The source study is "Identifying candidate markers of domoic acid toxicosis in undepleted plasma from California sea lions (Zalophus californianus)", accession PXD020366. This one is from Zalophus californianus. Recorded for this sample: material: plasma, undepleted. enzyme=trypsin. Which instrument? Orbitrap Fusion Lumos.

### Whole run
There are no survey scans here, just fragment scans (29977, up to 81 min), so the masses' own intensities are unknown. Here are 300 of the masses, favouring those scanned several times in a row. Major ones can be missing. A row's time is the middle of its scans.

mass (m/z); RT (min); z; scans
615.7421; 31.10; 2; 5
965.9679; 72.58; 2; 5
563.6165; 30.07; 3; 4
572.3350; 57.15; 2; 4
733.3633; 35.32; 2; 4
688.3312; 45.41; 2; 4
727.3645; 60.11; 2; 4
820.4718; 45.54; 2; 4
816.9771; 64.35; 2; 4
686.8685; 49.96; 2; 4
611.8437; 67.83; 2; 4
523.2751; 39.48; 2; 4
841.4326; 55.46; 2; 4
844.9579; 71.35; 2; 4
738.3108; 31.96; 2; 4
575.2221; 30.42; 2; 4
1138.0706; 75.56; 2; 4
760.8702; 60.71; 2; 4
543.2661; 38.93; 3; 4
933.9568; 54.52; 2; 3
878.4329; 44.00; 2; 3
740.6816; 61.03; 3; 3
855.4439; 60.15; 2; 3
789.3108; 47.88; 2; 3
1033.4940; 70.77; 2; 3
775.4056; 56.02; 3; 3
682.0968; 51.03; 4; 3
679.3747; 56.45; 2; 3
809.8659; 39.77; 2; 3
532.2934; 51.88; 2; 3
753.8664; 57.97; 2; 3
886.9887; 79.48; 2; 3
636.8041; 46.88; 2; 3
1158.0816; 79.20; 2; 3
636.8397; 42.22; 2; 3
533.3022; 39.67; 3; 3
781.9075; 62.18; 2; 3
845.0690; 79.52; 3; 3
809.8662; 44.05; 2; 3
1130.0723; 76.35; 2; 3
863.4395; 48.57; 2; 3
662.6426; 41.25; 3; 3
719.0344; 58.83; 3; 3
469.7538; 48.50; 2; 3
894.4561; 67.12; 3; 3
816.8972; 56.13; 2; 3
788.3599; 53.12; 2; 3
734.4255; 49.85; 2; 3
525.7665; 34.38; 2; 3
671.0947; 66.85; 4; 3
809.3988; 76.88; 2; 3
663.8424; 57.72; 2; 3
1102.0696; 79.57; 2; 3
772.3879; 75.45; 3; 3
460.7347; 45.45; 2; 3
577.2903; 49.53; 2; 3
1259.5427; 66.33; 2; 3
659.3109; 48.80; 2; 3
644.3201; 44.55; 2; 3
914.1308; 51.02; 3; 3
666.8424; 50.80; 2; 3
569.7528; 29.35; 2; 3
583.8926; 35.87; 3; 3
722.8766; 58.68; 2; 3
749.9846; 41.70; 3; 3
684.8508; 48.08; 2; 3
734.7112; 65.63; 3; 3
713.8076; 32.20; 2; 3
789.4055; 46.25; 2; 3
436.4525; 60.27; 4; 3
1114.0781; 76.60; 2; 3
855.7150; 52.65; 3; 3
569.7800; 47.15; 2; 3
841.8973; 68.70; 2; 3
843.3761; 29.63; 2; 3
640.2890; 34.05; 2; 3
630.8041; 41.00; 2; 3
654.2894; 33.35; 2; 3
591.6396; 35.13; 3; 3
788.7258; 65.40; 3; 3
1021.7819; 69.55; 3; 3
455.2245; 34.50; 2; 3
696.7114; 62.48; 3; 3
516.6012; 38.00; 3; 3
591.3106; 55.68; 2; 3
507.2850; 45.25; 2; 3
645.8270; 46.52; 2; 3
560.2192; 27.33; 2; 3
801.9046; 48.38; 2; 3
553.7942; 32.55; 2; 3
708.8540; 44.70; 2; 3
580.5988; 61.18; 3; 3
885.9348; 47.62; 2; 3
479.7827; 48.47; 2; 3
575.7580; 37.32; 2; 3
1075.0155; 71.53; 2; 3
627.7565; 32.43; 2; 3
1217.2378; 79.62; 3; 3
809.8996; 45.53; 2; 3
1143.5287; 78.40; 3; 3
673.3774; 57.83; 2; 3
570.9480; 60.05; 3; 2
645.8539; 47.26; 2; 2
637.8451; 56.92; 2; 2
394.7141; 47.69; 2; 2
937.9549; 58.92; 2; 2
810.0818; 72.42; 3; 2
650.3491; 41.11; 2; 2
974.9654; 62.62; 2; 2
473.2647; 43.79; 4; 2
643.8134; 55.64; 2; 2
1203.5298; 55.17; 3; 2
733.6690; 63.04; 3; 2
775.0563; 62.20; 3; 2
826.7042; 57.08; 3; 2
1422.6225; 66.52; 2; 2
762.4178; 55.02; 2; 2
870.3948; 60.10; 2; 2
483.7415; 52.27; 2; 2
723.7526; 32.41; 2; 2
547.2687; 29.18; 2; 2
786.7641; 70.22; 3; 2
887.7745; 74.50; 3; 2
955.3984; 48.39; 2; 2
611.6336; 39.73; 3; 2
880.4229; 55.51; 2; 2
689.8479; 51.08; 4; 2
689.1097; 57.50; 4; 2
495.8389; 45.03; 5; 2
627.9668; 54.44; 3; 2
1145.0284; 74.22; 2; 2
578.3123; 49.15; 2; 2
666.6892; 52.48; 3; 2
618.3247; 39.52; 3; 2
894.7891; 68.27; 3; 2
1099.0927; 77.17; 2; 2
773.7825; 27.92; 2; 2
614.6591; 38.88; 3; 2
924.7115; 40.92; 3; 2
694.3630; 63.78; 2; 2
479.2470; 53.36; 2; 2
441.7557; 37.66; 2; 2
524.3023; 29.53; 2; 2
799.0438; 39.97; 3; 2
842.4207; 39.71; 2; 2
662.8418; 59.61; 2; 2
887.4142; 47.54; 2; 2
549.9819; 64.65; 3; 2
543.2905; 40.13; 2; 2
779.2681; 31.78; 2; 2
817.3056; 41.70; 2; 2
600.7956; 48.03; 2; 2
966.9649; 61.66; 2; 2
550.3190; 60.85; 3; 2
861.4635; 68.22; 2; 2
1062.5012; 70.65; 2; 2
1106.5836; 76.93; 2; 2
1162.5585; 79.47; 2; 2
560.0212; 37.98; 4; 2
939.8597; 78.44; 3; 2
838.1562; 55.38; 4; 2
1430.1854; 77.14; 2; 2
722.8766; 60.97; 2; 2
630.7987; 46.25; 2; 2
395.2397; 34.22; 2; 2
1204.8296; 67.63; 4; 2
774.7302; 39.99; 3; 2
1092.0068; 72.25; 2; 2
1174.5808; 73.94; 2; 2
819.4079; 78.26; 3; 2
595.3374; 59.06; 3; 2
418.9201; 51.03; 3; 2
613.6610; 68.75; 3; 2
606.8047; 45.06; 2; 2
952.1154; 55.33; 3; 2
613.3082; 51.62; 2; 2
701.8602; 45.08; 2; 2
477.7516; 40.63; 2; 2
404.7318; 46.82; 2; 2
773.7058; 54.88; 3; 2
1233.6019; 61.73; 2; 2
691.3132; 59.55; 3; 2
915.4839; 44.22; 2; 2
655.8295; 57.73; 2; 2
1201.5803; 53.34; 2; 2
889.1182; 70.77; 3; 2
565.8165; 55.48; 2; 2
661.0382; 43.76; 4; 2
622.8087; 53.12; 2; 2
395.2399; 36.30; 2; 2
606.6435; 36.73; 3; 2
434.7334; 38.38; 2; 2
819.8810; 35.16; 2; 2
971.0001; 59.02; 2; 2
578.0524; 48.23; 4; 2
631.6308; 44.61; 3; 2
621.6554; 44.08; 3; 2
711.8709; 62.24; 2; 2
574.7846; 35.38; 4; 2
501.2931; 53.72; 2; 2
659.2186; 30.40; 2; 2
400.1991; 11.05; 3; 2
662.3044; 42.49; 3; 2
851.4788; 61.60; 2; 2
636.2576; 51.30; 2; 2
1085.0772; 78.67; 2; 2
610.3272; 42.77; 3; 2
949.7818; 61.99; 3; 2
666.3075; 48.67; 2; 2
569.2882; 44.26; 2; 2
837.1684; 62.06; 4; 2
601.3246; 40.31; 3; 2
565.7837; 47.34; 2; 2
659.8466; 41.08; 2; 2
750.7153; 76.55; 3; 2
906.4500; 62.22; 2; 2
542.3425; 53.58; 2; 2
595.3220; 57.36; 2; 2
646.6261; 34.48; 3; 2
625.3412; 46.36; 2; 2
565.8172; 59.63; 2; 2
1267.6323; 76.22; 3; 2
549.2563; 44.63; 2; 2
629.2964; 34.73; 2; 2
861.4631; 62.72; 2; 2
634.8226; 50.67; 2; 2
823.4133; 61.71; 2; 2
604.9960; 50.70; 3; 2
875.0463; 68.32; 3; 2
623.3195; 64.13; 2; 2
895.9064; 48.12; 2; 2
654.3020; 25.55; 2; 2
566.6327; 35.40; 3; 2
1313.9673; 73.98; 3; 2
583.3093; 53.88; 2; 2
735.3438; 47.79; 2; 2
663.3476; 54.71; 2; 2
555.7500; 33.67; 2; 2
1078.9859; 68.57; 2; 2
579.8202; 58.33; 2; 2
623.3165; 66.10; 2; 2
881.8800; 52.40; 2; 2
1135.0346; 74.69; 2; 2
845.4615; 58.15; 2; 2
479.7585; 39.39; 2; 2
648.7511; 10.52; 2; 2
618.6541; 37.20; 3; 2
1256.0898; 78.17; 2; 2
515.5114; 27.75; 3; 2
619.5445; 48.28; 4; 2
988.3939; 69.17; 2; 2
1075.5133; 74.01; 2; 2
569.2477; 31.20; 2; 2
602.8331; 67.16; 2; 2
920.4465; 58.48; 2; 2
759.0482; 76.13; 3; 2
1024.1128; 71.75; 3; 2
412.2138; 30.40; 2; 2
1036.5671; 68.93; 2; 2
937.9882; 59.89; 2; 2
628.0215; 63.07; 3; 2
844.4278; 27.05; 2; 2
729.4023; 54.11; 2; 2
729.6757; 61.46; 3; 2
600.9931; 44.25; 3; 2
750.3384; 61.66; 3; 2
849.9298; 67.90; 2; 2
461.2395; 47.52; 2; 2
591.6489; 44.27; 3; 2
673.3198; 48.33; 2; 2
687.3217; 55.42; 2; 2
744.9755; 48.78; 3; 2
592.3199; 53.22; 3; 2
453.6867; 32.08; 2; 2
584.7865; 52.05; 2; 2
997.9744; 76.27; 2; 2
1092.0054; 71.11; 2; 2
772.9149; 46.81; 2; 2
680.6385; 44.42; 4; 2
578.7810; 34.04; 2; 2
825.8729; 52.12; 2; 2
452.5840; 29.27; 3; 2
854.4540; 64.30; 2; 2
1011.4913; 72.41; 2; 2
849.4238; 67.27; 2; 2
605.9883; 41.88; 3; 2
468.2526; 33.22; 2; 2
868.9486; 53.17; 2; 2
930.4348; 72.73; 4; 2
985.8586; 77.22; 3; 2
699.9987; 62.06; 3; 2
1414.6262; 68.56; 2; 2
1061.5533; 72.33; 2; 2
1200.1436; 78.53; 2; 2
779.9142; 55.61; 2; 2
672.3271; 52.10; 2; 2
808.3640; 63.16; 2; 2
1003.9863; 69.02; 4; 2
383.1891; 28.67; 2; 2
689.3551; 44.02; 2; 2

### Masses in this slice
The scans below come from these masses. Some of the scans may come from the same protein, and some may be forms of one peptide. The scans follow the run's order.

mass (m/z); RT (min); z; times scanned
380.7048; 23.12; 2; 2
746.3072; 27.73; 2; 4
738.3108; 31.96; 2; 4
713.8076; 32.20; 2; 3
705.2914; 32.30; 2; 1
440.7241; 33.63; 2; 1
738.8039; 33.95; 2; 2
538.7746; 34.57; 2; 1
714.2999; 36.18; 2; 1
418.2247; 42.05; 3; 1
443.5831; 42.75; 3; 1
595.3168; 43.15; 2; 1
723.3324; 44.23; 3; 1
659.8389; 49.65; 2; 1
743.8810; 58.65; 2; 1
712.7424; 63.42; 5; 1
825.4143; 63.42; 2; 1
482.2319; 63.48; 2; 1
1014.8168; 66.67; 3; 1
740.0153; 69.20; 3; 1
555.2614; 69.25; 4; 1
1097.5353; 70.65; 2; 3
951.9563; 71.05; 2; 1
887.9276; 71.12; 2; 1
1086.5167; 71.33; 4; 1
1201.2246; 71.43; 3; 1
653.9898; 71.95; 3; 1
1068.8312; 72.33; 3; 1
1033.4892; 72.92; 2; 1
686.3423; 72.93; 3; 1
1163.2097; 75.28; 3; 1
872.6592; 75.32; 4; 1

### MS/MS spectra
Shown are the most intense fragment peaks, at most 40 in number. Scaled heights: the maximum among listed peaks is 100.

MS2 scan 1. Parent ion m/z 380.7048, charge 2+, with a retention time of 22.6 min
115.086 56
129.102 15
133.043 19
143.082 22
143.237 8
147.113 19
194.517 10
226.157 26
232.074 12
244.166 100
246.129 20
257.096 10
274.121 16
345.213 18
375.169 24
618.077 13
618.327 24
Proposed sequence: AAC(cam)LTPK
Assignment confidence: probable
Annotated peaks:
  115.086 a2
  129.102 y1-H2O
  133.043 imm. C(cam)
  143.082 b2
  147.113 y1
  226.157 y2-H2O
  232.074 internal AC(cam)
  244.166 y2
  246.129 internal C(cam)L-CO
  274.121 internal C(cam)L
  345.213 y3
  375.169 internal C(cam)LT
  618.327 y5

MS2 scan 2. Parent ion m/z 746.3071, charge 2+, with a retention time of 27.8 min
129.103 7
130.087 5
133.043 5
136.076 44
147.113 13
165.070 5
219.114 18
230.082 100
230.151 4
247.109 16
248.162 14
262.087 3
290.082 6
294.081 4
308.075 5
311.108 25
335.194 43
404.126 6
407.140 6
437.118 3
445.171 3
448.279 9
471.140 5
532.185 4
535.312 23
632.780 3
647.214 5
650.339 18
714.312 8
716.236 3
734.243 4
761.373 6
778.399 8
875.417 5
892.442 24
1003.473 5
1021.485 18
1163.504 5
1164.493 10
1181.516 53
Proposed sequence: YM(ox)C(cam)ENQDSISTK
Assignment confidence: secure
Annotated peaks:
  129.103 y1-H2O
  130.087 y1-NH3
  133.043 imm. C(cam)
  136.076 imm. Y
  147.113 y1
  230.151 y2-H2O
  247.109 b2-CH4SO
  248.162 y2
  262.087 internal C(cam)E-CO
  290.082 internal C(cam)E
  308.075 internal M(ox)C(cam)
  311.108 b2
  335.194 y3
  404.126 internal C(cam)EN
  407.140 b3-CH4SO
  437.118 internal M(ox)C(cam)E
  445.171 internal NQDS
  448.279 y4
  471.140 b3
  532.185 internal C(cam)ENQ
  535.312 y5
  650.339 y6
  714.312 prec-CH4SO(2+)
  761.373 y7-NH3
  778.399 y7
  875.417 y8-NH3
  892.442 y8
  1003.473 y9-H2O
  1021.485 y9
  1163.504 y10-H2O
  1164.493 y10-NH3
  1181.516 y10

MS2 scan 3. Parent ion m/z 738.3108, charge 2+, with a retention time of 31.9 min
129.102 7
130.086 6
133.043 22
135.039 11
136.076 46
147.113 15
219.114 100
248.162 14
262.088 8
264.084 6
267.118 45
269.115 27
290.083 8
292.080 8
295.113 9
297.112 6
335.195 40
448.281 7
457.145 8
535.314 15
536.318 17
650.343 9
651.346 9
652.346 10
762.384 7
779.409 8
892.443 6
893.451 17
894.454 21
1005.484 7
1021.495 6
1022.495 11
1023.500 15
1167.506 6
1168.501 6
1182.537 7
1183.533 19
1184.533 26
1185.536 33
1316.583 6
Compared with scan 2, the neutral mass is about 15.99 Da lighter. Shared peaks include that scan's y1, y2, y3, y4, y5, y6, y8 and y9. Shifted by that mass: scan 2's b2 to 295.113.
Proposed sequence: YMC(cam)ENQDSISTK
Assignment confidence: secure
Annotated peaks:
  129.102 y1-H2O
  130.086 y1-NH3
  133.043 imm. C(cam)
  136.076 imm. Y
  147.113 y1
  248.162 y2
  267.118 a2
  295.113 b2
  335.195 y3
  448.281 y4
  535.314 y5
  650.343 y6
  892.443 y8
  1021.495 y9

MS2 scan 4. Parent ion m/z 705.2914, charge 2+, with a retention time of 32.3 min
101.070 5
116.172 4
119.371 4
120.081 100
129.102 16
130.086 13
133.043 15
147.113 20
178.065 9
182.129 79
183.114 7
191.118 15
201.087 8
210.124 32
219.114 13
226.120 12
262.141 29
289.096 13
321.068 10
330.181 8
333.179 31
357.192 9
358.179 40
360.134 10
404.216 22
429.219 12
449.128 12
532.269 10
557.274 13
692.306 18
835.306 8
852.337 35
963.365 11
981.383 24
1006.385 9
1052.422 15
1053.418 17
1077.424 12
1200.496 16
Proposed sequence: (pyro)-QVFAEC(cam)C(cam)QAADK
Assignment confidence: secure
Annotated peaks:
  101.070 imm. Q
  120.081 imm. F
  129.102 y1-H2O
  130.086 y1-NH3
  133.043 imm. C(cam)
  147.113 y1
  183.114 a2
  191.118 internal FA-CO
  201.087 internal AE
  219.114 internal FA
  262.141 y2
  289.096 internal C(cam)Q
  321.068 internal C(cam)C(cam)
  330.181 a3
  333.179 y3
  358.179 b3
  360.134 internal C(cam)QA
  404.216 y4
  429.219 b4
  449.128 internal C(cam)C(cam)Q
  532.269 y5
  692.306 y6
  835.306 y7-NH3
  852.337 y7
  963.365 y8-H2O
  981.383 y8
  1006.385 b8
  1052.422 y9
  1053.418 y9 M+1
  1077.424 b9

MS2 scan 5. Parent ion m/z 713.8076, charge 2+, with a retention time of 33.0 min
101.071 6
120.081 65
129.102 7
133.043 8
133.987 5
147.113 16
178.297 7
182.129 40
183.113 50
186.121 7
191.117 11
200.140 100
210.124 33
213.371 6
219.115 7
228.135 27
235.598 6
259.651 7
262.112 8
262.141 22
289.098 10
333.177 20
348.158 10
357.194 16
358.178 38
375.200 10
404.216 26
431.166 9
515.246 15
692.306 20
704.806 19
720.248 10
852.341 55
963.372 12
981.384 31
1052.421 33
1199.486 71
Relative to scan 4, this peptide measures about 17.03 Da heavier. Shared peaks include that scan's y1, y2, y3, y4, y6, y7, y8 and y9.
Proposed sequence: QVFAEC(cam)C(cam)QAADK
Assignment confidence: secure
Annotated peaks:
  101.071 a1
  120.081 imm. F
  129.102 y1-H2O
  133.043 imm. C(cam)
  147.113 y1
  191.117 internal FA-CO
  200.140 a2
  210.124 b2-H2O
  219.115 internal FA
  228.135 b2
  262.141 y2
  289.098 internal C(cam)Q
  333.177 y3
  348.158 internal FAE
  357.194 b3-H2O
  358.178 b3-NH3
  375.200 b3
  404.216 y4
  515.246 y5-NH3
  692.306 y6
  704.806 prec-H2O(2+)
  852.341 y7
  963.372 y8-H2O
  981.384 y8
  1052.421 y9
  1199.486 y10

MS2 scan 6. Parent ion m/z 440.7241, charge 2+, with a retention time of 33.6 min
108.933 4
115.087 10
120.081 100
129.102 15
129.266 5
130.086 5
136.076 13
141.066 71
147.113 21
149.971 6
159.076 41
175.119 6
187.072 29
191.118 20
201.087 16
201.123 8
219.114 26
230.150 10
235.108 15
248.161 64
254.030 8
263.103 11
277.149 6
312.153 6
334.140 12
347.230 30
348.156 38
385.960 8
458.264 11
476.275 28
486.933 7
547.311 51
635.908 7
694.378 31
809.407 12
Proposed sequence: ADFAEVTK
Assignment confidence: secure
Annotated peaks:
  120.081 imm. F
  129.102 y1-H2O
  130.086 y1-NH3
  147.113 y1
  159.076 a2
  187.072 b2
  191.118 internal FA-CO
  201.087 internal AE
  201.123 internal VT
  219.114 internal FA
  230.150 y2-H2O
  235.108 internal DF-CO
  248.161 y2
  263.103 internal DF
  334.140 b3
  347.230 y3
  348.156 internal FAE
  458.264 y4-H2O
  476.275 y4
  547.311 y5
  694.378 y6
  809.407 y7

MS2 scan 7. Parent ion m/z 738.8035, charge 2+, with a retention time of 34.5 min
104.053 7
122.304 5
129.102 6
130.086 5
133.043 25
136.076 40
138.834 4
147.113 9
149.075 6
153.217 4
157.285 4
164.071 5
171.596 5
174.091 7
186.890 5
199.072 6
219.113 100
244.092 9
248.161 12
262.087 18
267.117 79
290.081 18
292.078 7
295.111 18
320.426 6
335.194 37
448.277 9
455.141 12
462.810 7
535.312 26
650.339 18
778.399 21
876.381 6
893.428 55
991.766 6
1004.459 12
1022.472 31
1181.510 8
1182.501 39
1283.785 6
Relative to scan 3, the neutral mass is about 0.99 Da heavier. The peaks in common include that scan's b2, y1, y2, y3, y4, y5 and y6. Shifted by that mass: that scan's y8 to 893.428, y9 to 1022.472.
Proposed sequence: YMC(cam)EN(deam)QDSISTK
Assignment confidence: secure
Annotated peaks:
  104.053 imm. M
  129.102 y1-H2O
  130.086 y1-NH3
  133.043 imm. C(cam)
  136.076 imm. Y
  147.113 y1
  244.092 internal N(deam)Q
  248.161 y2
  262.087 internal C(cam)E-CO
  267.117 a2
  290.081 internal C(cam)E
  292.078 internal MC(cam)
  295.111 b2
  335.194 y3
  448.277 y4
  455.141 b3
  535.312 y5
  650.339 y6
  778.399 y7
  893.428 y8
  1004.459 y9-H2O
  1022.472 y9
  1182.501 y10

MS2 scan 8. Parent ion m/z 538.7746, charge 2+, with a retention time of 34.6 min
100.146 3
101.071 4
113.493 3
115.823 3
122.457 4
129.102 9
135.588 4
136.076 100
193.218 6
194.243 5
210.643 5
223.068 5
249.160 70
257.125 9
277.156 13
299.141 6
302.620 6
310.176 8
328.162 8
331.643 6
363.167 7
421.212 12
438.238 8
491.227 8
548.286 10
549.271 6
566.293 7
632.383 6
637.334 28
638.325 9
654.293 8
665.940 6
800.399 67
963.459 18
Proposed sequence: LYYAQQYK
Assignment confidence: secure
Annotated peaks:
  101.071 imm. Q
  129.102 y1-H2O
  136.076 imm. Y
  249.160 a2
  257.125 internal QQ
  277.156 b2
  310.176 y2
  328.162 internal AQQ
  363.167 internal YAQ
  421.212 y3-NH3
  438.238 y3
  491.227 internal YAQQ
  548.286 y4-H2O
  549.271 y4-NH3
  566.293 y4
  637.334 y5
  800.399 y6
  963.459 y7

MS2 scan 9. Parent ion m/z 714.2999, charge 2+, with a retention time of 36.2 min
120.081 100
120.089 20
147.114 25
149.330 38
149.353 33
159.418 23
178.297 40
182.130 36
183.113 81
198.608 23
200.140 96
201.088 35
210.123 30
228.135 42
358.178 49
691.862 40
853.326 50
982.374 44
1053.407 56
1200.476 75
Compared with scan 5, the neutral mass is about 0.98 Da heavier. Shared peaks include scan 5's b2 and y1. Shifted by that mass: that scan's y7 to 853.326, y8 to 982.374, y9 to 1053.407, y10 to 1200.476.
Proposed sequence: QVFAEC(cam)C(cam)Q(deam)AADK
Assignment confidence: probable
Annotated peaks:
  120.081 imm. F
  147.114 y1
  200.140 a2
  201.088 internal AE
  210.123 b2-H2O
  228.135 b2
  358.178 b3-NH3
  853.326 y7
  982.374 y8
  1053.407 y9
  1200.476 y10

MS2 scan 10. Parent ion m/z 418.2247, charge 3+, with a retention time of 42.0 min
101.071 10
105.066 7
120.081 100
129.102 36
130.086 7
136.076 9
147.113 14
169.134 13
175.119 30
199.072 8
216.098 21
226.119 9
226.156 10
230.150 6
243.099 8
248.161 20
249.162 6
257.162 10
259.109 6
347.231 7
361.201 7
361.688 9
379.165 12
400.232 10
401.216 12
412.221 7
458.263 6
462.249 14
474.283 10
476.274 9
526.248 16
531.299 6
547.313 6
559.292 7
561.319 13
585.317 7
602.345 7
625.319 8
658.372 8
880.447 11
Against scan 6, the neutral mass is about 372.22 Da heavier. Recurring here: that scan's y1, y2, y3, y4 and y5. Moved by the same mass: that scan's b2 to 559.292 (b5 here).
Proposed sequence: FPKADFAEVTK
Assignment confidence: secure
Annotated peaks:
  120.081 imm. F
  129.102 y1-H2O
  130.086 y1-NH3
  147.113 y1
  230.150 y2-H2O
  248.161 y2
  347.231 y3
  412.221 prec-H2O(3+)
  458.263 y4-H2O
  476.274 y4
  531.299 a5
  547.313 y5
  559.292 b5
  880.447 y8

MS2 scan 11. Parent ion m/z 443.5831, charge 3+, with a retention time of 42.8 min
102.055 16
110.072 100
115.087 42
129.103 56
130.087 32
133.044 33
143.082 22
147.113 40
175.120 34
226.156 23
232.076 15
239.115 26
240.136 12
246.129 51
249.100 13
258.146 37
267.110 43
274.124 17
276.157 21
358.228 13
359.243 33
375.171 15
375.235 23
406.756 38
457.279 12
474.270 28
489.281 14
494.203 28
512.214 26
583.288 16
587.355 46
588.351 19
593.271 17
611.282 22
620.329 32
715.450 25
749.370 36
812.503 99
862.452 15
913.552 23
Relative to scan 1, this peptide measures about 568.33 Da heavier. Recurring here: scan 1's b2. Shifted by that mass: scan 1's y1 to 715.450 (y6 here), y2 to 812.503 (y7 here), y3 to 913.552 (y8 here).
Proposed sequence: AAC(cam)LTPKIDALR
Assignment confidence: secure
Annotated peaks:
  115.087 a2
  133.044 imm. C(cam)
  143.082 b2
  175.120 y1
  358.228 y6(2+)
  359.243 y3
  375.171 internal C(cam)LT
  406.756 y7(2+)
  457.279 y8(2+)
  474.270 y4
  587.355 y5
  715.450 y6
  812.503 y7
  913.552 y8

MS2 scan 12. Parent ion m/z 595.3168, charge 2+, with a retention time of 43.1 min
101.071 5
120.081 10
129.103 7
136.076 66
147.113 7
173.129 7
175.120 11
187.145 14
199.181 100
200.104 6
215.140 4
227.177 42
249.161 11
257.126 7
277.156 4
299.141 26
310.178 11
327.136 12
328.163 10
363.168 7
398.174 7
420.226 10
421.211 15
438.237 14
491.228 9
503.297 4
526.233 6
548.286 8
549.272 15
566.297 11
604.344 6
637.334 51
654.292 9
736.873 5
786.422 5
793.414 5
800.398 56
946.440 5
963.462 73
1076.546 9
Compared with scan 8, this peptide measures about 113.08 Da heavier. The peaks in common include that scan's y2, y3, y4, y5, y6 and y7.
Proposed sequence: LLYYAQQYK
Assignment confidence: secure
Annotated peaks:
  101.071 imm. Q
  129.103 y1-H2O
  136.076 imm. Y
  147.113 y1
  199.181 a2
  200.104 internal AQ
  227.177 b2
  249.161 internal LY-CO
  257.126 internal QQ
  277.156 internal LY
  299.141 internal YY-CO
  310.178 y2
  327.136 internal YY
  328.163 internal AQQ
  363.168 internal YAQ
  398.174 internal YYA
  420.226 y3-H2O
  421.211 y3-NH3
  438.237 y3
  491.228 internal YAQQ
  526.233 internal YYAQ
  548.286 y4-H2O
  549.272 y4-NH3
  566.297 y4
  637.334 y5
  800.398 y6
  946.440 y7-NH3
  963.462 y7
  1076.546 y8

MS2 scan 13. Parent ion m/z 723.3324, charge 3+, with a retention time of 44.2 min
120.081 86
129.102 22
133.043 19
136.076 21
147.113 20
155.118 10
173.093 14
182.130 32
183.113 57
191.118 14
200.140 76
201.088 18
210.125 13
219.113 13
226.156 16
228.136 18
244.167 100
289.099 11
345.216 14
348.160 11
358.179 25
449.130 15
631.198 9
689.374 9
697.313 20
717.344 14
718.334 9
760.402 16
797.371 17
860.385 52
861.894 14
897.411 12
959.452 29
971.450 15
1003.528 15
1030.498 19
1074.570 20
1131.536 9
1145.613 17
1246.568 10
Against scan 5, this peptide measures about 741.37 Da heavier. The peaks in common include scan 5's b2 and y1. Shifted by that mass: scan 5's y2 to 1003.528 (y9 here), y3 to 1074.570 (y10 here), y4 to 1145.613 (y11 here).
Proposed sequence: QVFAEC(cam)C(cam)QAADKAAC(cam)LTPK
Assignment confidence: secure
Annotated peaks:
  120.081 imm. F
  129.102 y1-H2O
  133.043 imm. C(cam)
  147.113 y1
  173.093 internal AE-CO
  191.118 internal FA-CO
  200.140 a2
  201.088 internal AE
  210.125 b2-H2O
  219.113 internal FA
  226.156 y2-H2O
  228.136 b2
  244.167 y2
  289.099 internal C(cam)Q
  345.216 y3
  348.160 internal FAE
  358.179 b3-NH3
  449.130 internal C(cam)C(cam)Q
  689.374 y6
  717.344 y13(2+)
  760.402 y7
  797.371 y14(2+)
  861.894 y15(2+)
  897.411 y16(2+)
  1003.528 y9
  1074.570 y10
  1145.613 y11

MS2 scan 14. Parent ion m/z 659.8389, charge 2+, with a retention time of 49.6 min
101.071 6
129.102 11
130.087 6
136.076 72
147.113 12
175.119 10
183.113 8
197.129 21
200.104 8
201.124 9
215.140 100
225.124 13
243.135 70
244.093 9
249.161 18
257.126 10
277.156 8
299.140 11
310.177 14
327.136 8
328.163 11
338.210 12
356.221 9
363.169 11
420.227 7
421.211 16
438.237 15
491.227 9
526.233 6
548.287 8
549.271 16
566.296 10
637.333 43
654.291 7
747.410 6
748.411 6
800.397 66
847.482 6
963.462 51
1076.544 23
Compared with scan 12, this peptide measures about 129.04 Da heavier. Recurring here: that scan's y1, y2, y3, y4, y5, y6, y7 and y8. Shifted by that mass: scan 12's b2 to 356.221 (b3 here).
Proposed sequence: ELLYYAQQYK
Assignment confidence: secure
Annotated peaks:
  101.071 imm. Q
  129.102 y1-H2O
  130.087 y1-NH3
  136.076 imm. Y
  147.113 y1
  200.104 internal AQ
  215.140 a2
  225.124 b2-H2O
  243.135 b2
  249.161 internal LY-CO
  257.126 internal QQ
  277.156 internal LY
  299.140 internal YY-CO
  310.177 y2
  327.136 internal YY
  328.163 internal AQQ
  338.210 b3-H2O
  356.221 b3
  363.169 internal YAQ
  420.227 y3-H2O
  421.211 y3-NH3
  438.237 y3
  491.227 internal YAQQ
  526.233 internal YYAQ
  548.287 y4-H2O
  549.271 y4-NH3
  566.296 y4
  637.333 y5
  800.397 y6
  963.462 y7
  1076.544 y8

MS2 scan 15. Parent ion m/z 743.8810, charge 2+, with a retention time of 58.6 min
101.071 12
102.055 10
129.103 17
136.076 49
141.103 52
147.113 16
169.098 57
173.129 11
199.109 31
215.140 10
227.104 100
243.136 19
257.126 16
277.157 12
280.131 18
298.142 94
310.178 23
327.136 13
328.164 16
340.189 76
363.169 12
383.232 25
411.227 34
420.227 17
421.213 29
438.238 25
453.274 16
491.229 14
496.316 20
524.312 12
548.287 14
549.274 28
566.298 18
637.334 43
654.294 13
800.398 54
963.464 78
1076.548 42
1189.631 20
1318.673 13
Compared with scan 14, the neutral mass is about 168.08 Da heavier. The peaks in common include scan 14's y1, y2, y3, y4, y5, y6, y7 and y8. Shifted by that mass: scan 14's b2 to 411.227 (b4 here), b3 to 524.312 (b5 here).
Proposed sequence: APELLYYAQQYK
Assignment confidence: secure
Annotated peaks:
  101.071 imm. Q
  102.055 imm. E
  129.103 y1-H2O
  136.076 imm. Y
  141.103 a2
  147.113 y1
  169.098 b2
  199.109 internal PE-CO
  215.140 internal EL-CO
  227.104 internal PE
  243.136 internal EL
  257.126 internal QQ
  277.157 internal LY
  280.131 b3-H2O
  298.142 b3
  310.178 y2
  327.136 internal YY
  328.164 internal AQQ
  340.189 internal PEL
  363.169 internal YAQ
  383.232 a4
  411.227 b4
  420.227 y3-H2O
  421.213 y3-NH3
  438.238 y3
  453.274 internal PELL
  491.229 internal YAQQ
  496.316 a5
  524.312 b5
  548.287 y4-H2O
  549.274 y4-NH3
  566.298 y4
  637.334 y5
  800.398 y6
  963.464 y7
  1076.548 y8
  1189.631 y9
  1318.673 y10

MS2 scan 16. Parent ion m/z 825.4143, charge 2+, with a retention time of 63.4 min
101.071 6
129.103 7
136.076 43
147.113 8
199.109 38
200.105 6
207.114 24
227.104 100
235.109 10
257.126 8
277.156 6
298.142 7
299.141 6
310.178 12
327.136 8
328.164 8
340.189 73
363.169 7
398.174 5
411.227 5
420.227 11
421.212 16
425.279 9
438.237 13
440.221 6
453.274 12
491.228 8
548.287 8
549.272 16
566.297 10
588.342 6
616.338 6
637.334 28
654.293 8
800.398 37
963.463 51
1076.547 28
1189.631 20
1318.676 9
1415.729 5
Compared with scan 15, the neutral mass is about 163.07 Da heavier. Shared peaks include that scan's y3, y4, y5, y6, y7, y8, y9 and y10.
Proposed sequence: YAPELLYYAQQYK
Assignment confidence: secure
Annotated peaks:
  101.071 imm. Q
  129.103 y1-H2O
  136.076 imm. Y
  147.113 y1
  199.109 internal PE-CO
  200.105 internal AQ
  207.114 a2
  227.104 internal PE
  235.109 b2
  257.126 internal QQ
  277.156 internal LY
  298.142 internal APE
  299.141 internal YY-CO
  310.178 y2
  327.136 internal YY
  328.164 internal AQQ
  340.189 internal PEL
  363.169 internal YAQ
  398.174 internal YYA
  411.227 internal APEL
  420.227 y3-H2O
  421.212 y3-NH3
  438.237 y3
  440.221 internal LYY
  453.274 internal PELL
  491.228 internal YAQQ
  548.287 y4-H2O
  549.272 y4-NH3
  566.297 y4
  616.338 internal PELLY
  637.334 y5
  800.398 y6
  963.463 y7
  1076.547 y8
  1189.631 y9
  1318.676 y10
  1415.729 y11

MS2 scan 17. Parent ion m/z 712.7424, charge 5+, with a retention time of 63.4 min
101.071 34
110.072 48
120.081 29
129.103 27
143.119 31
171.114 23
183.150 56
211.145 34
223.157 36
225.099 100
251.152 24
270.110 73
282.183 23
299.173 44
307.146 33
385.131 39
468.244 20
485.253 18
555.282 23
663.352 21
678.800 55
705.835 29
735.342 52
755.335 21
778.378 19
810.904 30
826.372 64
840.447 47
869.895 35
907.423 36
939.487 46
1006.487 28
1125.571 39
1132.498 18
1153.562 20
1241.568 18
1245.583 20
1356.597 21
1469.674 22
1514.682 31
Proposed sequence: SHC(cam)LTEVERDELPGDLSPLAADFVEDKEVC(cam)K as its M+1 isotope
Assignment confidence: probable
Annotated peaks:
  110.072 imm. H
  120.081 imm. F
  129.103 y1-H2O
  183.150 internal LP-CO
  211.145 internal LP
  225.099 b2
  270.110 internal PGD
  282.183 internal PLA
  307.146 y2
  385.131 b3
  468.244 internal PLAAD
  663.352 y5
  678.800 b11(2+)
  705.835 y12(2+)
  735.342 b12(2+)
  778.378 y6
  810.904 y14(2+)
  869.895 b15(2+)
  907.423 y7
  1006.487 y8
  1153.562 y9
  1356.597 b11
  1469.674 b12

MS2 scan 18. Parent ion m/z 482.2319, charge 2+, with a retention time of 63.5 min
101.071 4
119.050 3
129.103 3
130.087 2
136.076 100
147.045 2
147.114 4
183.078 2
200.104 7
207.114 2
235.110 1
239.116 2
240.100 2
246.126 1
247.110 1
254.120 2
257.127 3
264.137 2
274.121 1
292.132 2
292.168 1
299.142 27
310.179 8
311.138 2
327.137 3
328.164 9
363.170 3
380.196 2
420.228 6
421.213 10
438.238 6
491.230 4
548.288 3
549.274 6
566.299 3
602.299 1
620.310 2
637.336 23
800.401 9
Against scan 8, this peptide measures about 113.09 Da lighter. The peaks in common include that scan's y2, y3, y4, y5 and y6.
Proposed sequence: YYAQQYK
Assignment confidence: secure
Annotated peaks:
  101.071 imm. Q
  129.103 y1-H2O
  130.087 y1-NH3
  136.076 imm. Y
  147.114 y1
  200.104 internal AQ
  207.114 internal YA-CO
  235.110 internal YA
  257.127 internal QQ
  264.137 internal QY-CO
  292.132 internal QY
  292.168 y2-H2O
  299.142 a2
  310.179 y2
  327.137 b2
  328.164 internal AQQ
  363.170 internal YAQ
  420.228 y3-H2O
  421.213 y3-NH3
  438.238 y3
  491.230 internal YAQQ
  548.288 y4-H2O
  549.274 y4-NH3
  566.299 y4
  620.310 y5-NH3
  637.336 y5
  800.401 y6

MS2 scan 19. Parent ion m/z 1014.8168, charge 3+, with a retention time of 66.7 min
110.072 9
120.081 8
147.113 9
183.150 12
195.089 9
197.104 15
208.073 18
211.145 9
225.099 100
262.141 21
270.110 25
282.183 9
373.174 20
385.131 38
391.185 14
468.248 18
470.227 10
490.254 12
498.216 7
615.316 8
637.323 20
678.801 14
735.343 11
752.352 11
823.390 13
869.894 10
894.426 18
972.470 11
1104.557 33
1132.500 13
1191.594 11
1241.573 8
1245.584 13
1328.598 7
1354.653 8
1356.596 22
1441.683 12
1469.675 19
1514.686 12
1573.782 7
Proposed sequence: SHC(cam)LTEVERDELPGDLSPLAADFVEDK
Assignment confidence: secure
Annotated peaks:
  110.072 imm. H
  120.081 imm. F
  147.113 y1
  183.150 internal LP-CO
  197.104 a2
  211.145 internal LP
  225.099 b2
  262.141 y2
  270.110 internal PGD
  282.183 internal PLA
  373.174 y3-H2O
  385.131 b3
  391.185 y3
  468.248 internal PLAAD
  470.227 internal PGDLS
  490.254 y4
  498.216 b4
  615.316 internal PLAADF
  637.323 y5
  678.801 b11(2+)
  735.343 b12(2+)
  752.352 y6
  823.390 y7
  869.894 b15(2+)
  894.426 y8
  1104.557 y10
  1191.594 y11
  1328.598 a11
  1356.596 b11
  1441.683 a12
  1469.675 b12
  1573.782 y15

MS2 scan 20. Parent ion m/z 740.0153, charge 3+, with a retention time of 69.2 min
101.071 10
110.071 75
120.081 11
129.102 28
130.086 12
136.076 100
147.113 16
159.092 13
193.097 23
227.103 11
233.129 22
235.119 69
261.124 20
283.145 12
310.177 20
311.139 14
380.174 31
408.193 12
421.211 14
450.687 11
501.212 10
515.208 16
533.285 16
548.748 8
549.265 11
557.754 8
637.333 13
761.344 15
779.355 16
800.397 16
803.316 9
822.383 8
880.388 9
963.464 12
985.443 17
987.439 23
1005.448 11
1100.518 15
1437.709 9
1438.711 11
Relative to scan 16, the neutral mass is about 568.21 Da heavier. Recurring here: that scan's y1, y2, y5, y6 and y7.
Proposed sequence: HPYFYAPELLYYAQQYK with an aluminium ion in place of three protons (+23.958 Da) (unlocalised)
Assignment confidence: probable
Annotated peaks:
  101.071 imm. Q
  110.071 imm. H
  120.081 imm. F
  129.102 y1-H2O
  130.086 y1-NH3
  136.076 imm. Y
  147.113 y1
  233.129 internal PY-CO
  235.119 b2
  261.124 internal PY
  283.145 internal YF-CO
  310.177 y2
  311.139 internal YF
  380.174 b3-H2O
  408.193 internal PYF
  421.211 y3-NH3
  515.208 b8(2+)
  549.265 y4-NH3
  637.333 y5
  761.344 b6-H2O
  779.355 b6
  800.397 y6
  963.464 y7

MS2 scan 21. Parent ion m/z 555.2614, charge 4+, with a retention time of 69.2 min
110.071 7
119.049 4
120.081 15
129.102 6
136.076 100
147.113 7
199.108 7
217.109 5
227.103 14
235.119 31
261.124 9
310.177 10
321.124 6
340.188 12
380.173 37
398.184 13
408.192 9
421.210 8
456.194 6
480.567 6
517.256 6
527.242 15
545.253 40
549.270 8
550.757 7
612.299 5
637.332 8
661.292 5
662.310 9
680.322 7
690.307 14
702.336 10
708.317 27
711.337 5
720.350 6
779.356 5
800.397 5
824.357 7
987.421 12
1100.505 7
The same neutral mass and time as scan 20, whose b2, b6, y2, y5 and y6 are here too. So it is probably the same peptide, although on its own this scan gives no match.
Proposed sequence: none found

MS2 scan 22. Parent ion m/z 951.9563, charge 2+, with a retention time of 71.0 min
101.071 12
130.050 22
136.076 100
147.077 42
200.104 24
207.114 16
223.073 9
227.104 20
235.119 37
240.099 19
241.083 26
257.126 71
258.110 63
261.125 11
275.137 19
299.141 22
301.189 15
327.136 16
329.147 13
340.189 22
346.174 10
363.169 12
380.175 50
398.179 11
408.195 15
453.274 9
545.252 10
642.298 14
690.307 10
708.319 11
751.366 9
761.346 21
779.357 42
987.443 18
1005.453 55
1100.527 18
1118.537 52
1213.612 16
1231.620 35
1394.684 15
Proposed sequence: HPYFYAPELLYYAQQ
Assignment confidence: secure
Annotated peaks:
  101.071 imm. Q
  130.050 y1-NH3
  136.076 imm. Y
  147.077 y1
  200.104 internal AQ
  227.104 internal PE
  235.119 b2
  257.126 y2-H2O
  258.110 y2-NH3
  261.125 internal PY
  275.137 y2
  299.141 internal YY-CO
  327.136 internal YY
  329.147 y3-NH3
  340.189 internal PEL
  346.174 y3
  363.169 internal YAQ
  380.175 b3-H2O
  408.195 internal PYF
  453.274 internal PELL
  545.252 b4
  642.298 internal PYFYA
  690.307 b5-H2O
  708.319 b5
  761.346 b6-H2O
  779.357 b6
  987.443 b8-H2O
  1005.453 b8
  1100.527 b9-H2O
  1118.537 b9
  1213.612 b10-H2O
  1231.620 b10
  1394.684 b11

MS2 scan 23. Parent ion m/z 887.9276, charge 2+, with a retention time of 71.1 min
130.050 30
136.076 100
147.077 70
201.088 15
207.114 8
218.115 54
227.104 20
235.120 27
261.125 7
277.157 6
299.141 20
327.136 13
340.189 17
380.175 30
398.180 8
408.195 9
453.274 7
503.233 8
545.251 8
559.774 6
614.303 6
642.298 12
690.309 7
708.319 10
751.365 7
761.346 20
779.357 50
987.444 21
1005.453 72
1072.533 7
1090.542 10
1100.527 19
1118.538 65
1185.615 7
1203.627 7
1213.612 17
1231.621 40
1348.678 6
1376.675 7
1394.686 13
Compared with scan 22, this peptide measures about 128.06 Da lighter. Recurring here: scan 22's b4, b5, b6, b8, b9, b10, b11 and y1. Shifted by that mass: that scan's y3 to 218.115 (y2 here).
Proposed sequence: HPYFYAPELLYYAQ
Assignment confidence: secure
Annotated peaks:
  130.050 y1-NH3
  136.076 imm. Y
  147.077 y1
  201.088 y2-NH3
  218.115 y2
  227.104 internal PE
  235.120 b2
  261.125 internal PY
  277.157 internal LY
  299.141 internal YY-CO
  327.136 internal YY
  340.189 internal PEL
  380.175 b3-H2O
  408.195 internal PYF
  453.274 internal PELL
  503.233 b8(2+)
  545.251 b4
  559.774 b9(2+)
  642.298 internal PYFYA
  690.309 b5-H2O
  708.319 b5
  751.365 a6
  761.346 b6-H2O
  779.357 b6
  987.444 b8-H2O
  1005.453 b8
  1090.542 a9
  1100.527 b9-H2O
  1118.538 b9
  1203.627 a10
  1213.612 b10-H2O
  1231.621 b10
  1376.675 b11-H2O
  1394.686 b11

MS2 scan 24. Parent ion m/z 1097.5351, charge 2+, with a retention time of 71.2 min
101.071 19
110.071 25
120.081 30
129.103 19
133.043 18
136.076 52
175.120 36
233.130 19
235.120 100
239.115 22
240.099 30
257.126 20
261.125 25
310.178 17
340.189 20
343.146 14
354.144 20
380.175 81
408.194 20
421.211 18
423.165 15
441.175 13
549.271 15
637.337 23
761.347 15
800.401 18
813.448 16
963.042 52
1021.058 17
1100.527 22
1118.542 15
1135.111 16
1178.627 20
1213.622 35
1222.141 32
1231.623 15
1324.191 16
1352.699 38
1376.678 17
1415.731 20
Compared with scan 20, this peptide measures about 23.97 Da lighter. Recurring here: that scan's b2, y2, y5 and y6.
Proposed sequence: HPYFYAPELLYYAQQYK
Assignment confidence: probable
Annotated peaks:
  101.071 imm. Q
  110.071 imm. H
  120.081 imm. F
  129.103 y1-H2O
  136.076 imm. Y
  233.130 internal PY-CO
  235.120 b2
  257.126 internal QQ
  261.125 internal PY
  310.178 y2
  340.189 internal PEL
  380.175 b3-H2O
  408.194 internal PYF
  421.211 y3-NH3
  549.271 y4-NH3
  637.337 y5
  761.347 b6-H2O
  800.401 y6
  1100.527 b9-H2O
  1118.542 b9
  1213.622 b10-H2O
  1231.623 b10
  1376.678 b11-H2O
  1415.731 y11

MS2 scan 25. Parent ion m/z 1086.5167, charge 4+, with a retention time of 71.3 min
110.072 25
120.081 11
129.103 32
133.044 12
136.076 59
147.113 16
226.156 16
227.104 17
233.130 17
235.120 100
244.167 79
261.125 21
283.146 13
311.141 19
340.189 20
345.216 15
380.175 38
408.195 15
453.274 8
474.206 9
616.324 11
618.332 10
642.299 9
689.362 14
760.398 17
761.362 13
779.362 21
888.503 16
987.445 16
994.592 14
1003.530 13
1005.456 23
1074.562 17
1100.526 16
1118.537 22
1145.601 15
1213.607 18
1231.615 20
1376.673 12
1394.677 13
Against scan 24, the neutral mass is about 2148.98 Da heavier. Recurring here: scan 24's b2, b9 and b10.
Proposed sequence: HPYFYAPELLYYAQQYKQVFAEC(cam)C(cam)QAADKAAC(cam)LTPK
Assignment confidence: probable
Annotated peaks:
  110.072 imm. H
  120.081 imm. F
  129.103 y1-H2O
  133.044 imm. C(cam)
  136.076 imm. Y
  147.113 y1
  226.156 y2-H2O
  227.104 internal PE
  233.130 internal PY-CO
  235.120 b2
  244.167 y2
  261.125 internal PY
  283.146 internal YF-CO
  311.141 internal YF
  340.189 internal PEL
  345.216 y3
  380.175 b3-H2O
  408.195 internal PYF
  453.274 internal PELL
  474.206 internal YFY
  616.324 b10(2+)
  618.332 y5
  642.299 internal PYFYA
  689.362 y6
  760.398 y7
  779.362 b6
  888.503 y8
  987.445 b8-H2O
  1003.530 y9
  1005.456 b8
  1074.562 y10
  1100.526 b9-H2O
  1118.537 b9
  1145.601 y11
  1213.607 b10-H2O
  1231.615 b10
  1376.673 b11-H2O
  1394.677 b11

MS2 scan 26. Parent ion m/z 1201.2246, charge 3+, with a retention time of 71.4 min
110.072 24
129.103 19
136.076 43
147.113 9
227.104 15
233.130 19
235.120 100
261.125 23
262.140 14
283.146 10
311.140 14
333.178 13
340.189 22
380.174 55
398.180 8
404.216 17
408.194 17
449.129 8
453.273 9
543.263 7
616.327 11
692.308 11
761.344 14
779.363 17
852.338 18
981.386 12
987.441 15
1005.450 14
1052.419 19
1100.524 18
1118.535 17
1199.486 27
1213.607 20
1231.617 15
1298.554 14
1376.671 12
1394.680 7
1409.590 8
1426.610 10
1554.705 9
Compared with scan 25, the neutral mass is about 741.39 Da lighter. Shared peaks include scan 25's b2, b8, b9, b10, b11 and y1. Shifted by that mass: scan 25's y9 to 262.140 (y2 here), y10 to 333.178 (y3 here), y11 to 404.216 (y4 here).
Proposed sequence: HPYFYAPELLYYAQQYKQVFAEC(cam)C(cam)QAADK
Assignment confidence: secure
Annotated peaks:
  110.072 imm. H
  129.103 y1-H2O
  136.076 imm. Y
  147.113 y1
  227.104 internal PE
  233.130 internal PY-CO
  235.120 b2
  261.125 internal PY
  262.140 y2
  283.146 internal YF-CO
  311.140 internal YF
  333.178 y3
  340.189 internal PEL
  380.174 b3-H2O
  398.180 b3
  404.216 y4
  408.194 internal PYF
  449.129 internal C(cam)C(cam)Q
  453.273 internal PELL
  692.308 y6
  761.344 b6-H2O
  852.338 y7
  981.386 y8
  987.441 y16(2+)
  1005.450 b8
  1052.419 y9
  1100.524 b9-H2O
  1118.535 b9
  1199.486 y10
  1213.607 b10-H2O
  1231.617 b10
  1298.554 y11
  1376.671 b11-H2O
  1394.680 b11
  1409.590 y12-NH3
  1426.610 y12
  1554.705 y13

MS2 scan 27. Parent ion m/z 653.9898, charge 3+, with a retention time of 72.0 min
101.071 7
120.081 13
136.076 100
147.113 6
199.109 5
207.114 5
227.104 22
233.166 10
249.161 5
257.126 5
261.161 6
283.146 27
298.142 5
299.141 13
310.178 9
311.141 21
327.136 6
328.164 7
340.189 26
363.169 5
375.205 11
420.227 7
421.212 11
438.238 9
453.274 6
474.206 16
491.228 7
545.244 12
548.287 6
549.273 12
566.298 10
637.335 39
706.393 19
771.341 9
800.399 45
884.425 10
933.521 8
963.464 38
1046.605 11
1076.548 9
Compared with scan 24, this peptide measures about 234.11 Da lighter. The peaks in common include that scan's y2, y5 and y6. Moved by the same mass: that scan's b9 to 884.425 (b7 here).
Proposed sequence: YFYAPELLYYAQQYK
Assignment confidence: secure
Annotated peaks:
  101.071 imm. Q
  120.081 imm. F
  136.076 imm. Y
  147.113 y1
  199.109 internal PE-CO
  227.104 internal PE
  257.126 internal QQ
  283.146 a2
  298.142 internal APE
  299.141 internal YY-CO
  310.178 y2
  311.141 b2
  327.136 internal YY
  328.164 internal AQQ
  340.189 internal PEL
  363.169 internal YAQ
  420.227 y3-H2O
  421.212 y3-NH3
  438.238 y3
  453.274 internal PELL
  474.206 b3
  491.228 internal YAQQ
  545.244 b4
  548.287 y4-H2O
  549.273 y4-NH3
  566.298 y4
  637.335 y5
  771.341 b6
  800.399 y6
  884.425 b7
  963.464 y7
  1076.548 y8

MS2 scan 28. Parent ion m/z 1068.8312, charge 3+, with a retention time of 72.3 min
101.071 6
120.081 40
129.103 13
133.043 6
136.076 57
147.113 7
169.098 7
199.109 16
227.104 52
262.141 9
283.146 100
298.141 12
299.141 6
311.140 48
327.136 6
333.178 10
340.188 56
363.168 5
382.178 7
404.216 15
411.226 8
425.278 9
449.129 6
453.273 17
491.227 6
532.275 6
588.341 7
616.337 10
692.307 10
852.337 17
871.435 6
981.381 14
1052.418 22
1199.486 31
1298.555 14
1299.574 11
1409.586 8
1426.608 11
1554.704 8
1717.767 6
Compared with scan 26, the neutral mass is about 397.18 Da lighter. Shared peaks include that scan's y6, y7, y8, y9, y10, y11, y12 and y13.
Proposed sequence: FYAPELLYYAQQYKQVFAEC(cam)C(cam)QAADK
Assignment confidence: secure
Annotated peaks:
  101.071 imm. Q
  120.081 imm. F
  129.103 y1-H2O
  133.043 imm. C(cam)
  136.076 imm. Y
  147.113 y1
  169.098 internal AP
  199.109 internal PE-CO
  227.104 internal PE
  262.141 y2
  283.146 a2
  298.141 internal APE
  299.141 internal YY-CO
  311.140 b2
  327.136 internal YY
  333.178 y3
  340.188 internal PEL
  363.168 internal YAQ
  382.178 b3
  404.216 y4
  411.226 internal APEL
  449.129 internal C(cam)C(cam)Q
  453.273 internal PELL
  491.227 internal YAQQ
  532.275 y5
  616.337 internal PELLY
  692.307 y6
  852.337 y7
  981.381 y8
  1052.418 y9
  1199.486 y10
  1298.555 y11
  1409.586 y12-NH3
  1426.608 y12
  1554.704 y13
  1717.767 y14

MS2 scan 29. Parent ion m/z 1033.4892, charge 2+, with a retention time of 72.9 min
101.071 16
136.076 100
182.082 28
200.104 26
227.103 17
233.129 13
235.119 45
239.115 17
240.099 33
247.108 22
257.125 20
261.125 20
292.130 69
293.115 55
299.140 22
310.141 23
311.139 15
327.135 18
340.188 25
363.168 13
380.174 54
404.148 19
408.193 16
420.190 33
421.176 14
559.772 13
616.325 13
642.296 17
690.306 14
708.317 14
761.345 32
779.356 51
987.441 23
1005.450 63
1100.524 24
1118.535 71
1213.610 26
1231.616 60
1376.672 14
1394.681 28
Compared with scan 24, this peptide measures about 128.09 Da lighter. Shared peaks include scan 24's b2, b9 and b10. Shifted by that mass: scan 24's y2 to 182.082 (y1 here).
Proposed sequence: HPYFYAPELLYYAQQY
Assignment confidence: secure
Annotated peaks:
  101.071 imm. Q
  136.076 imm. Y
  182.082 y1
  200.104 internal AQ
  227.103 internal PE
  233.129 internal PY-CO
  235.119 b2
  257.125 internal QQ
  261.125 internal PY
  292.130 y2-H2O
  293.115 y2-NH3
  299.140 internal YY-CO
  310.141 y2
  311.139 internal YF
  327.135 internal YY
  340.188 internal PEL
  363.168 internal YAQ
  380.174 b3-H2O
  408.193 internal PYF
  420.190 y3-H2O
  421.176 y3-NH3
  559.772 b9(2+)
  642.296 internal PYFYA
  690.306 b5-H2O
  708.317 b5
  761.345 b6-H2O
  779.356 b6
  987.441 b8-H2O
  1005.450 b8
  1100.524 b9-H2O
  1118.535 b9
  1213.610 b10-H2O
  1231.616 b10
  1376.672 b11-H2O
  1394.681 b11

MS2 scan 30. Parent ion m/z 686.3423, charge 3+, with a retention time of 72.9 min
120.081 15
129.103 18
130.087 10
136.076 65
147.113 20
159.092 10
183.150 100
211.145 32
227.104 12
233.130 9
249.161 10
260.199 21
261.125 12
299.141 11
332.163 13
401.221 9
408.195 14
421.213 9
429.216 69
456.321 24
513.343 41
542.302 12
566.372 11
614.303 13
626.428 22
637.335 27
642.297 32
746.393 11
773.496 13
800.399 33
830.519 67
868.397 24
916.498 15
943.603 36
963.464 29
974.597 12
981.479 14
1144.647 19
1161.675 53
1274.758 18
Compared with scan 27, the neutral mass is about 97.06 Da heavier. Recurring here: that scan's y1, y5, y6 and y7. Moved by the same mass: scan 27's b2 to 408.195 (b3 here), b4 to 642.297 (b5 here), b6 to 868.397 (b7 here), b7 to 981.479 (b8 here).
Proposed sequence: PYFYAPELLYYAQQYK
Assignment confidence: secure
Annotated peaks:
  120.081 imm. F
  129.103 y1-H2O
  130.087 y1-NH3
  136.076 imm. Y
  147.113 y1
  233.130 a2
  261.125 b2
  332.163 internal YAP
  408.195 b3
  421.213 y3-NH3
  614.303 a5
  637.335 y5
  642.297 b5
  800.399 y6
  868.397 b7
  963.464 y7
  981.479 b8

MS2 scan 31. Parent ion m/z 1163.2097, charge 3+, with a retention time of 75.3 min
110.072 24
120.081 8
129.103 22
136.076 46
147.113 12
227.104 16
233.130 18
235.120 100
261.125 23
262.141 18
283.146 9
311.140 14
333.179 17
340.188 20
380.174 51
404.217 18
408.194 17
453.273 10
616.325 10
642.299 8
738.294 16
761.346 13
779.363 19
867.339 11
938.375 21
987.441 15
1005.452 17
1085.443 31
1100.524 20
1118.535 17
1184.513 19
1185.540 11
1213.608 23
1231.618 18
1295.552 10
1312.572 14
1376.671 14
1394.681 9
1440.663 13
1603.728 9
Against scan 26, the neutral mass is about 114.04 Da lighter. The peaks in common include that scan's b8, b9, b10, b11, y1, y2, y3 and y4. Moved by the same mass: scan 26's y7 to 738.294, y8 to 867.339, y9 to 938.375, y10 to 1085.443, y11 to 1184.513.
Proposed sequence: HPYFYAPELLYYAQQYKQVFAECCQAADK
Assignment confidence: secure
Annotated peaks:
  110.072 imm. H
  120.081 imm. F
  129.103 y1-H2O
  136.076 imm. Y
  147.113 y1
  227.104 internal PE
  233.130 internal PY-CO
  235.120 b2
  261.125 internal PY
  262.141 y2
  283.146 internal YF-CO
  311.140 internal YF
  333.179 y3
  340.188 internal PEL
  380.174 b3-H2O
  404.217 y4
  408.194 internal PYF
  453.273 internal PELL
  642.299 internal PYFYA
  738.294 y7
  761.346 b6-H2O
  867.339 y8
  938.375 y9
  987.441 b8-H2O
  1005.452 b8
  1085.443 y10
  1100.524 b9-H2O
  1118.535 b9
  1184.513 y11
  1213.608 b10-H2O
  1231.618 b10
  1295.552 y12-NH3
  1312.572 y12
  1376.671 b11-H2O
  1394.681 b11
  1440.663 y13
  1603.728 y14

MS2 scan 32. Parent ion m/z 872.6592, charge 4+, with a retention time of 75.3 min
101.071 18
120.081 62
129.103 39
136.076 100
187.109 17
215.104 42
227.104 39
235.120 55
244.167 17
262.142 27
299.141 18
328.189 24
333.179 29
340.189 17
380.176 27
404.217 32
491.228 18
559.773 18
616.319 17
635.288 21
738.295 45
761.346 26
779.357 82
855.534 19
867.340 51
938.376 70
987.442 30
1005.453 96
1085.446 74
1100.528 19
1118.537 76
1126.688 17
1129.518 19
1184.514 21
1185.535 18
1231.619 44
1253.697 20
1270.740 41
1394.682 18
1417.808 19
The same neutral mass as scan 31, at another charge and at about the same time. Recurring here: scan 31's y2, y3, y4, y7, y8, y9, y10 and y11.
Proposed sequence: HPYFYAPELLYYAQQYKQVFAECCQAADK
Assignment confidence: secure
Annotated peaks:
  101.071 imm. Q
  120.081 imm. F
  129.103 y1-H2O
  136.076 imm. Y
  227.104 internal PE
  235.120 b2
  262.142 y2
  333.179 y3
  340.189 internal PEL
  380.176 b3-H2O
  404.217 y4
  491.228 internal YAQQ
  559.773 b9(2+)
  616.319 b10(2+)
  635.288 y6
  738.295 y7
  761.346 b6-H2O
  779.357 b6
  867.340 y8
  938.376 y9
  987.442 b8-H2O
  1005.453 b8
  1085.446 y10
  1100.528 b9-H2O
  1118.537 b9
  1184.514 y11
  1231.619 b10
  1394.682 b11

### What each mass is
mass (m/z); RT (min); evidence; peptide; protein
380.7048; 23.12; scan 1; AAC(cam)LTPK; ALB
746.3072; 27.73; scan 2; YM(ox)C(cam)ENQDSISTK; ALB
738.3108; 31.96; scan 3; YMC(cam)ENQDSISTK; ALB
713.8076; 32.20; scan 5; QVFAEC(cam)C(cam)QAADK; ALB
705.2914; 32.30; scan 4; (pyro)-QVFAEC(cam)C(cam)QAADK; ALB
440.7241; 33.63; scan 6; ADFAEVTK; ALB
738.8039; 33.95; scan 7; YMC(cam)EN(deam)QDSISTK; ALB
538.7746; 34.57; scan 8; LYYAQQYK; ALB
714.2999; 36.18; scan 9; QVFAEC(cam)C(cam)Q(deam)AADK; ALB
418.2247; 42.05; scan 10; FPKADFAEVTK; ALB
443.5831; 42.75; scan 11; AAC(cam)LTPKIDALR; ALB
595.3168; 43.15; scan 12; LLYYAQQYK; ALB
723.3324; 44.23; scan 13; QVFAEC(cam)C(cam)QAADKAAC(cam)LTPK; ALB
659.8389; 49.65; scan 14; ELLYYAQQYK; ALB
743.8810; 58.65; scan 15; APELLYYAQQYK; ALB
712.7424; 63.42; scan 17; SHC(cam)LTEVERDELPGDLSPLAADFVEDKEVC(cam)K as its M+1 isotope; ALB
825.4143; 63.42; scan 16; YAPELLYYAQQYK; ALB
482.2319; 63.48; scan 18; YYAQQYK; ALB
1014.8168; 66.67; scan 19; SHC(cam)LTEVERDELPGDLSPLAADFVEDK; ALB
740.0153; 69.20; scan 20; HPYFYAPELLYYAQQYK + an aluminium ion in place of three protons (+23.958 Da) (site open); ALB
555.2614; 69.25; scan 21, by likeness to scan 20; HPYFYAPELLYYAQQYK, carrying an aluminium ion in place of three protons (+23.958 Da) at an undetermined site; ALB
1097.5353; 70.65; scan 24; HPYFYAPELLYYAQQYK; ALB
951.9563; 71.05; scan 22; HPYFYAPELLYYAQQ; ALB
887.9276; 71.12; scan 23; HPYFYAPELLYYAQ; ALB
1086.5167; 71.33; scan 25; HPYFYAPELLYYAQQYKQVFAEC(cam)C(cam)QAADKAAC(cam)LTPK; ALB
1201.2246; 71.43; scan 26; HPYFYAPELLYYAQQYKQVFAEC(cam)C(cam)QAADK; ALB
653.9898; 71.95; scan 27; YFYAPELLYYAQQYK; ALB
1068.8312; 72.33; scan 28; FYAPELLYYAQQYKQVFAEC(cam)C(cam)QAADK; ALB
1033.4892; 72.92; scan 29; HPYFYAPELLYYAQQY; ALB
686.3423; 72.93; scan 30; PYFYAPELLYYAQQYK; ALB
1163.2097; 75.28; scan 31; HPYFYAPELLYYAQQYKQVFAECCQAADK; ALB
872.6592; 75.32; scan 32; HPYFYAPELLYYAQQYKQVFAECCQAADK; ALB

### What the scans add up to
- Scans 1, 2, 3, 4, 5, 6, 7, 8, 9, 10, 11, 12, 13, 14, 15, 16, 17, 18, 19, 20, 22, 23, 24, 25, 26, 27, 28, 29, 30, 31 and 32: 24 peptides of Albumin (ALB, A0A6J2DJK1). These scans cover residues 170-210, 247-257, 287-298 and 311-341 of its 608 residues.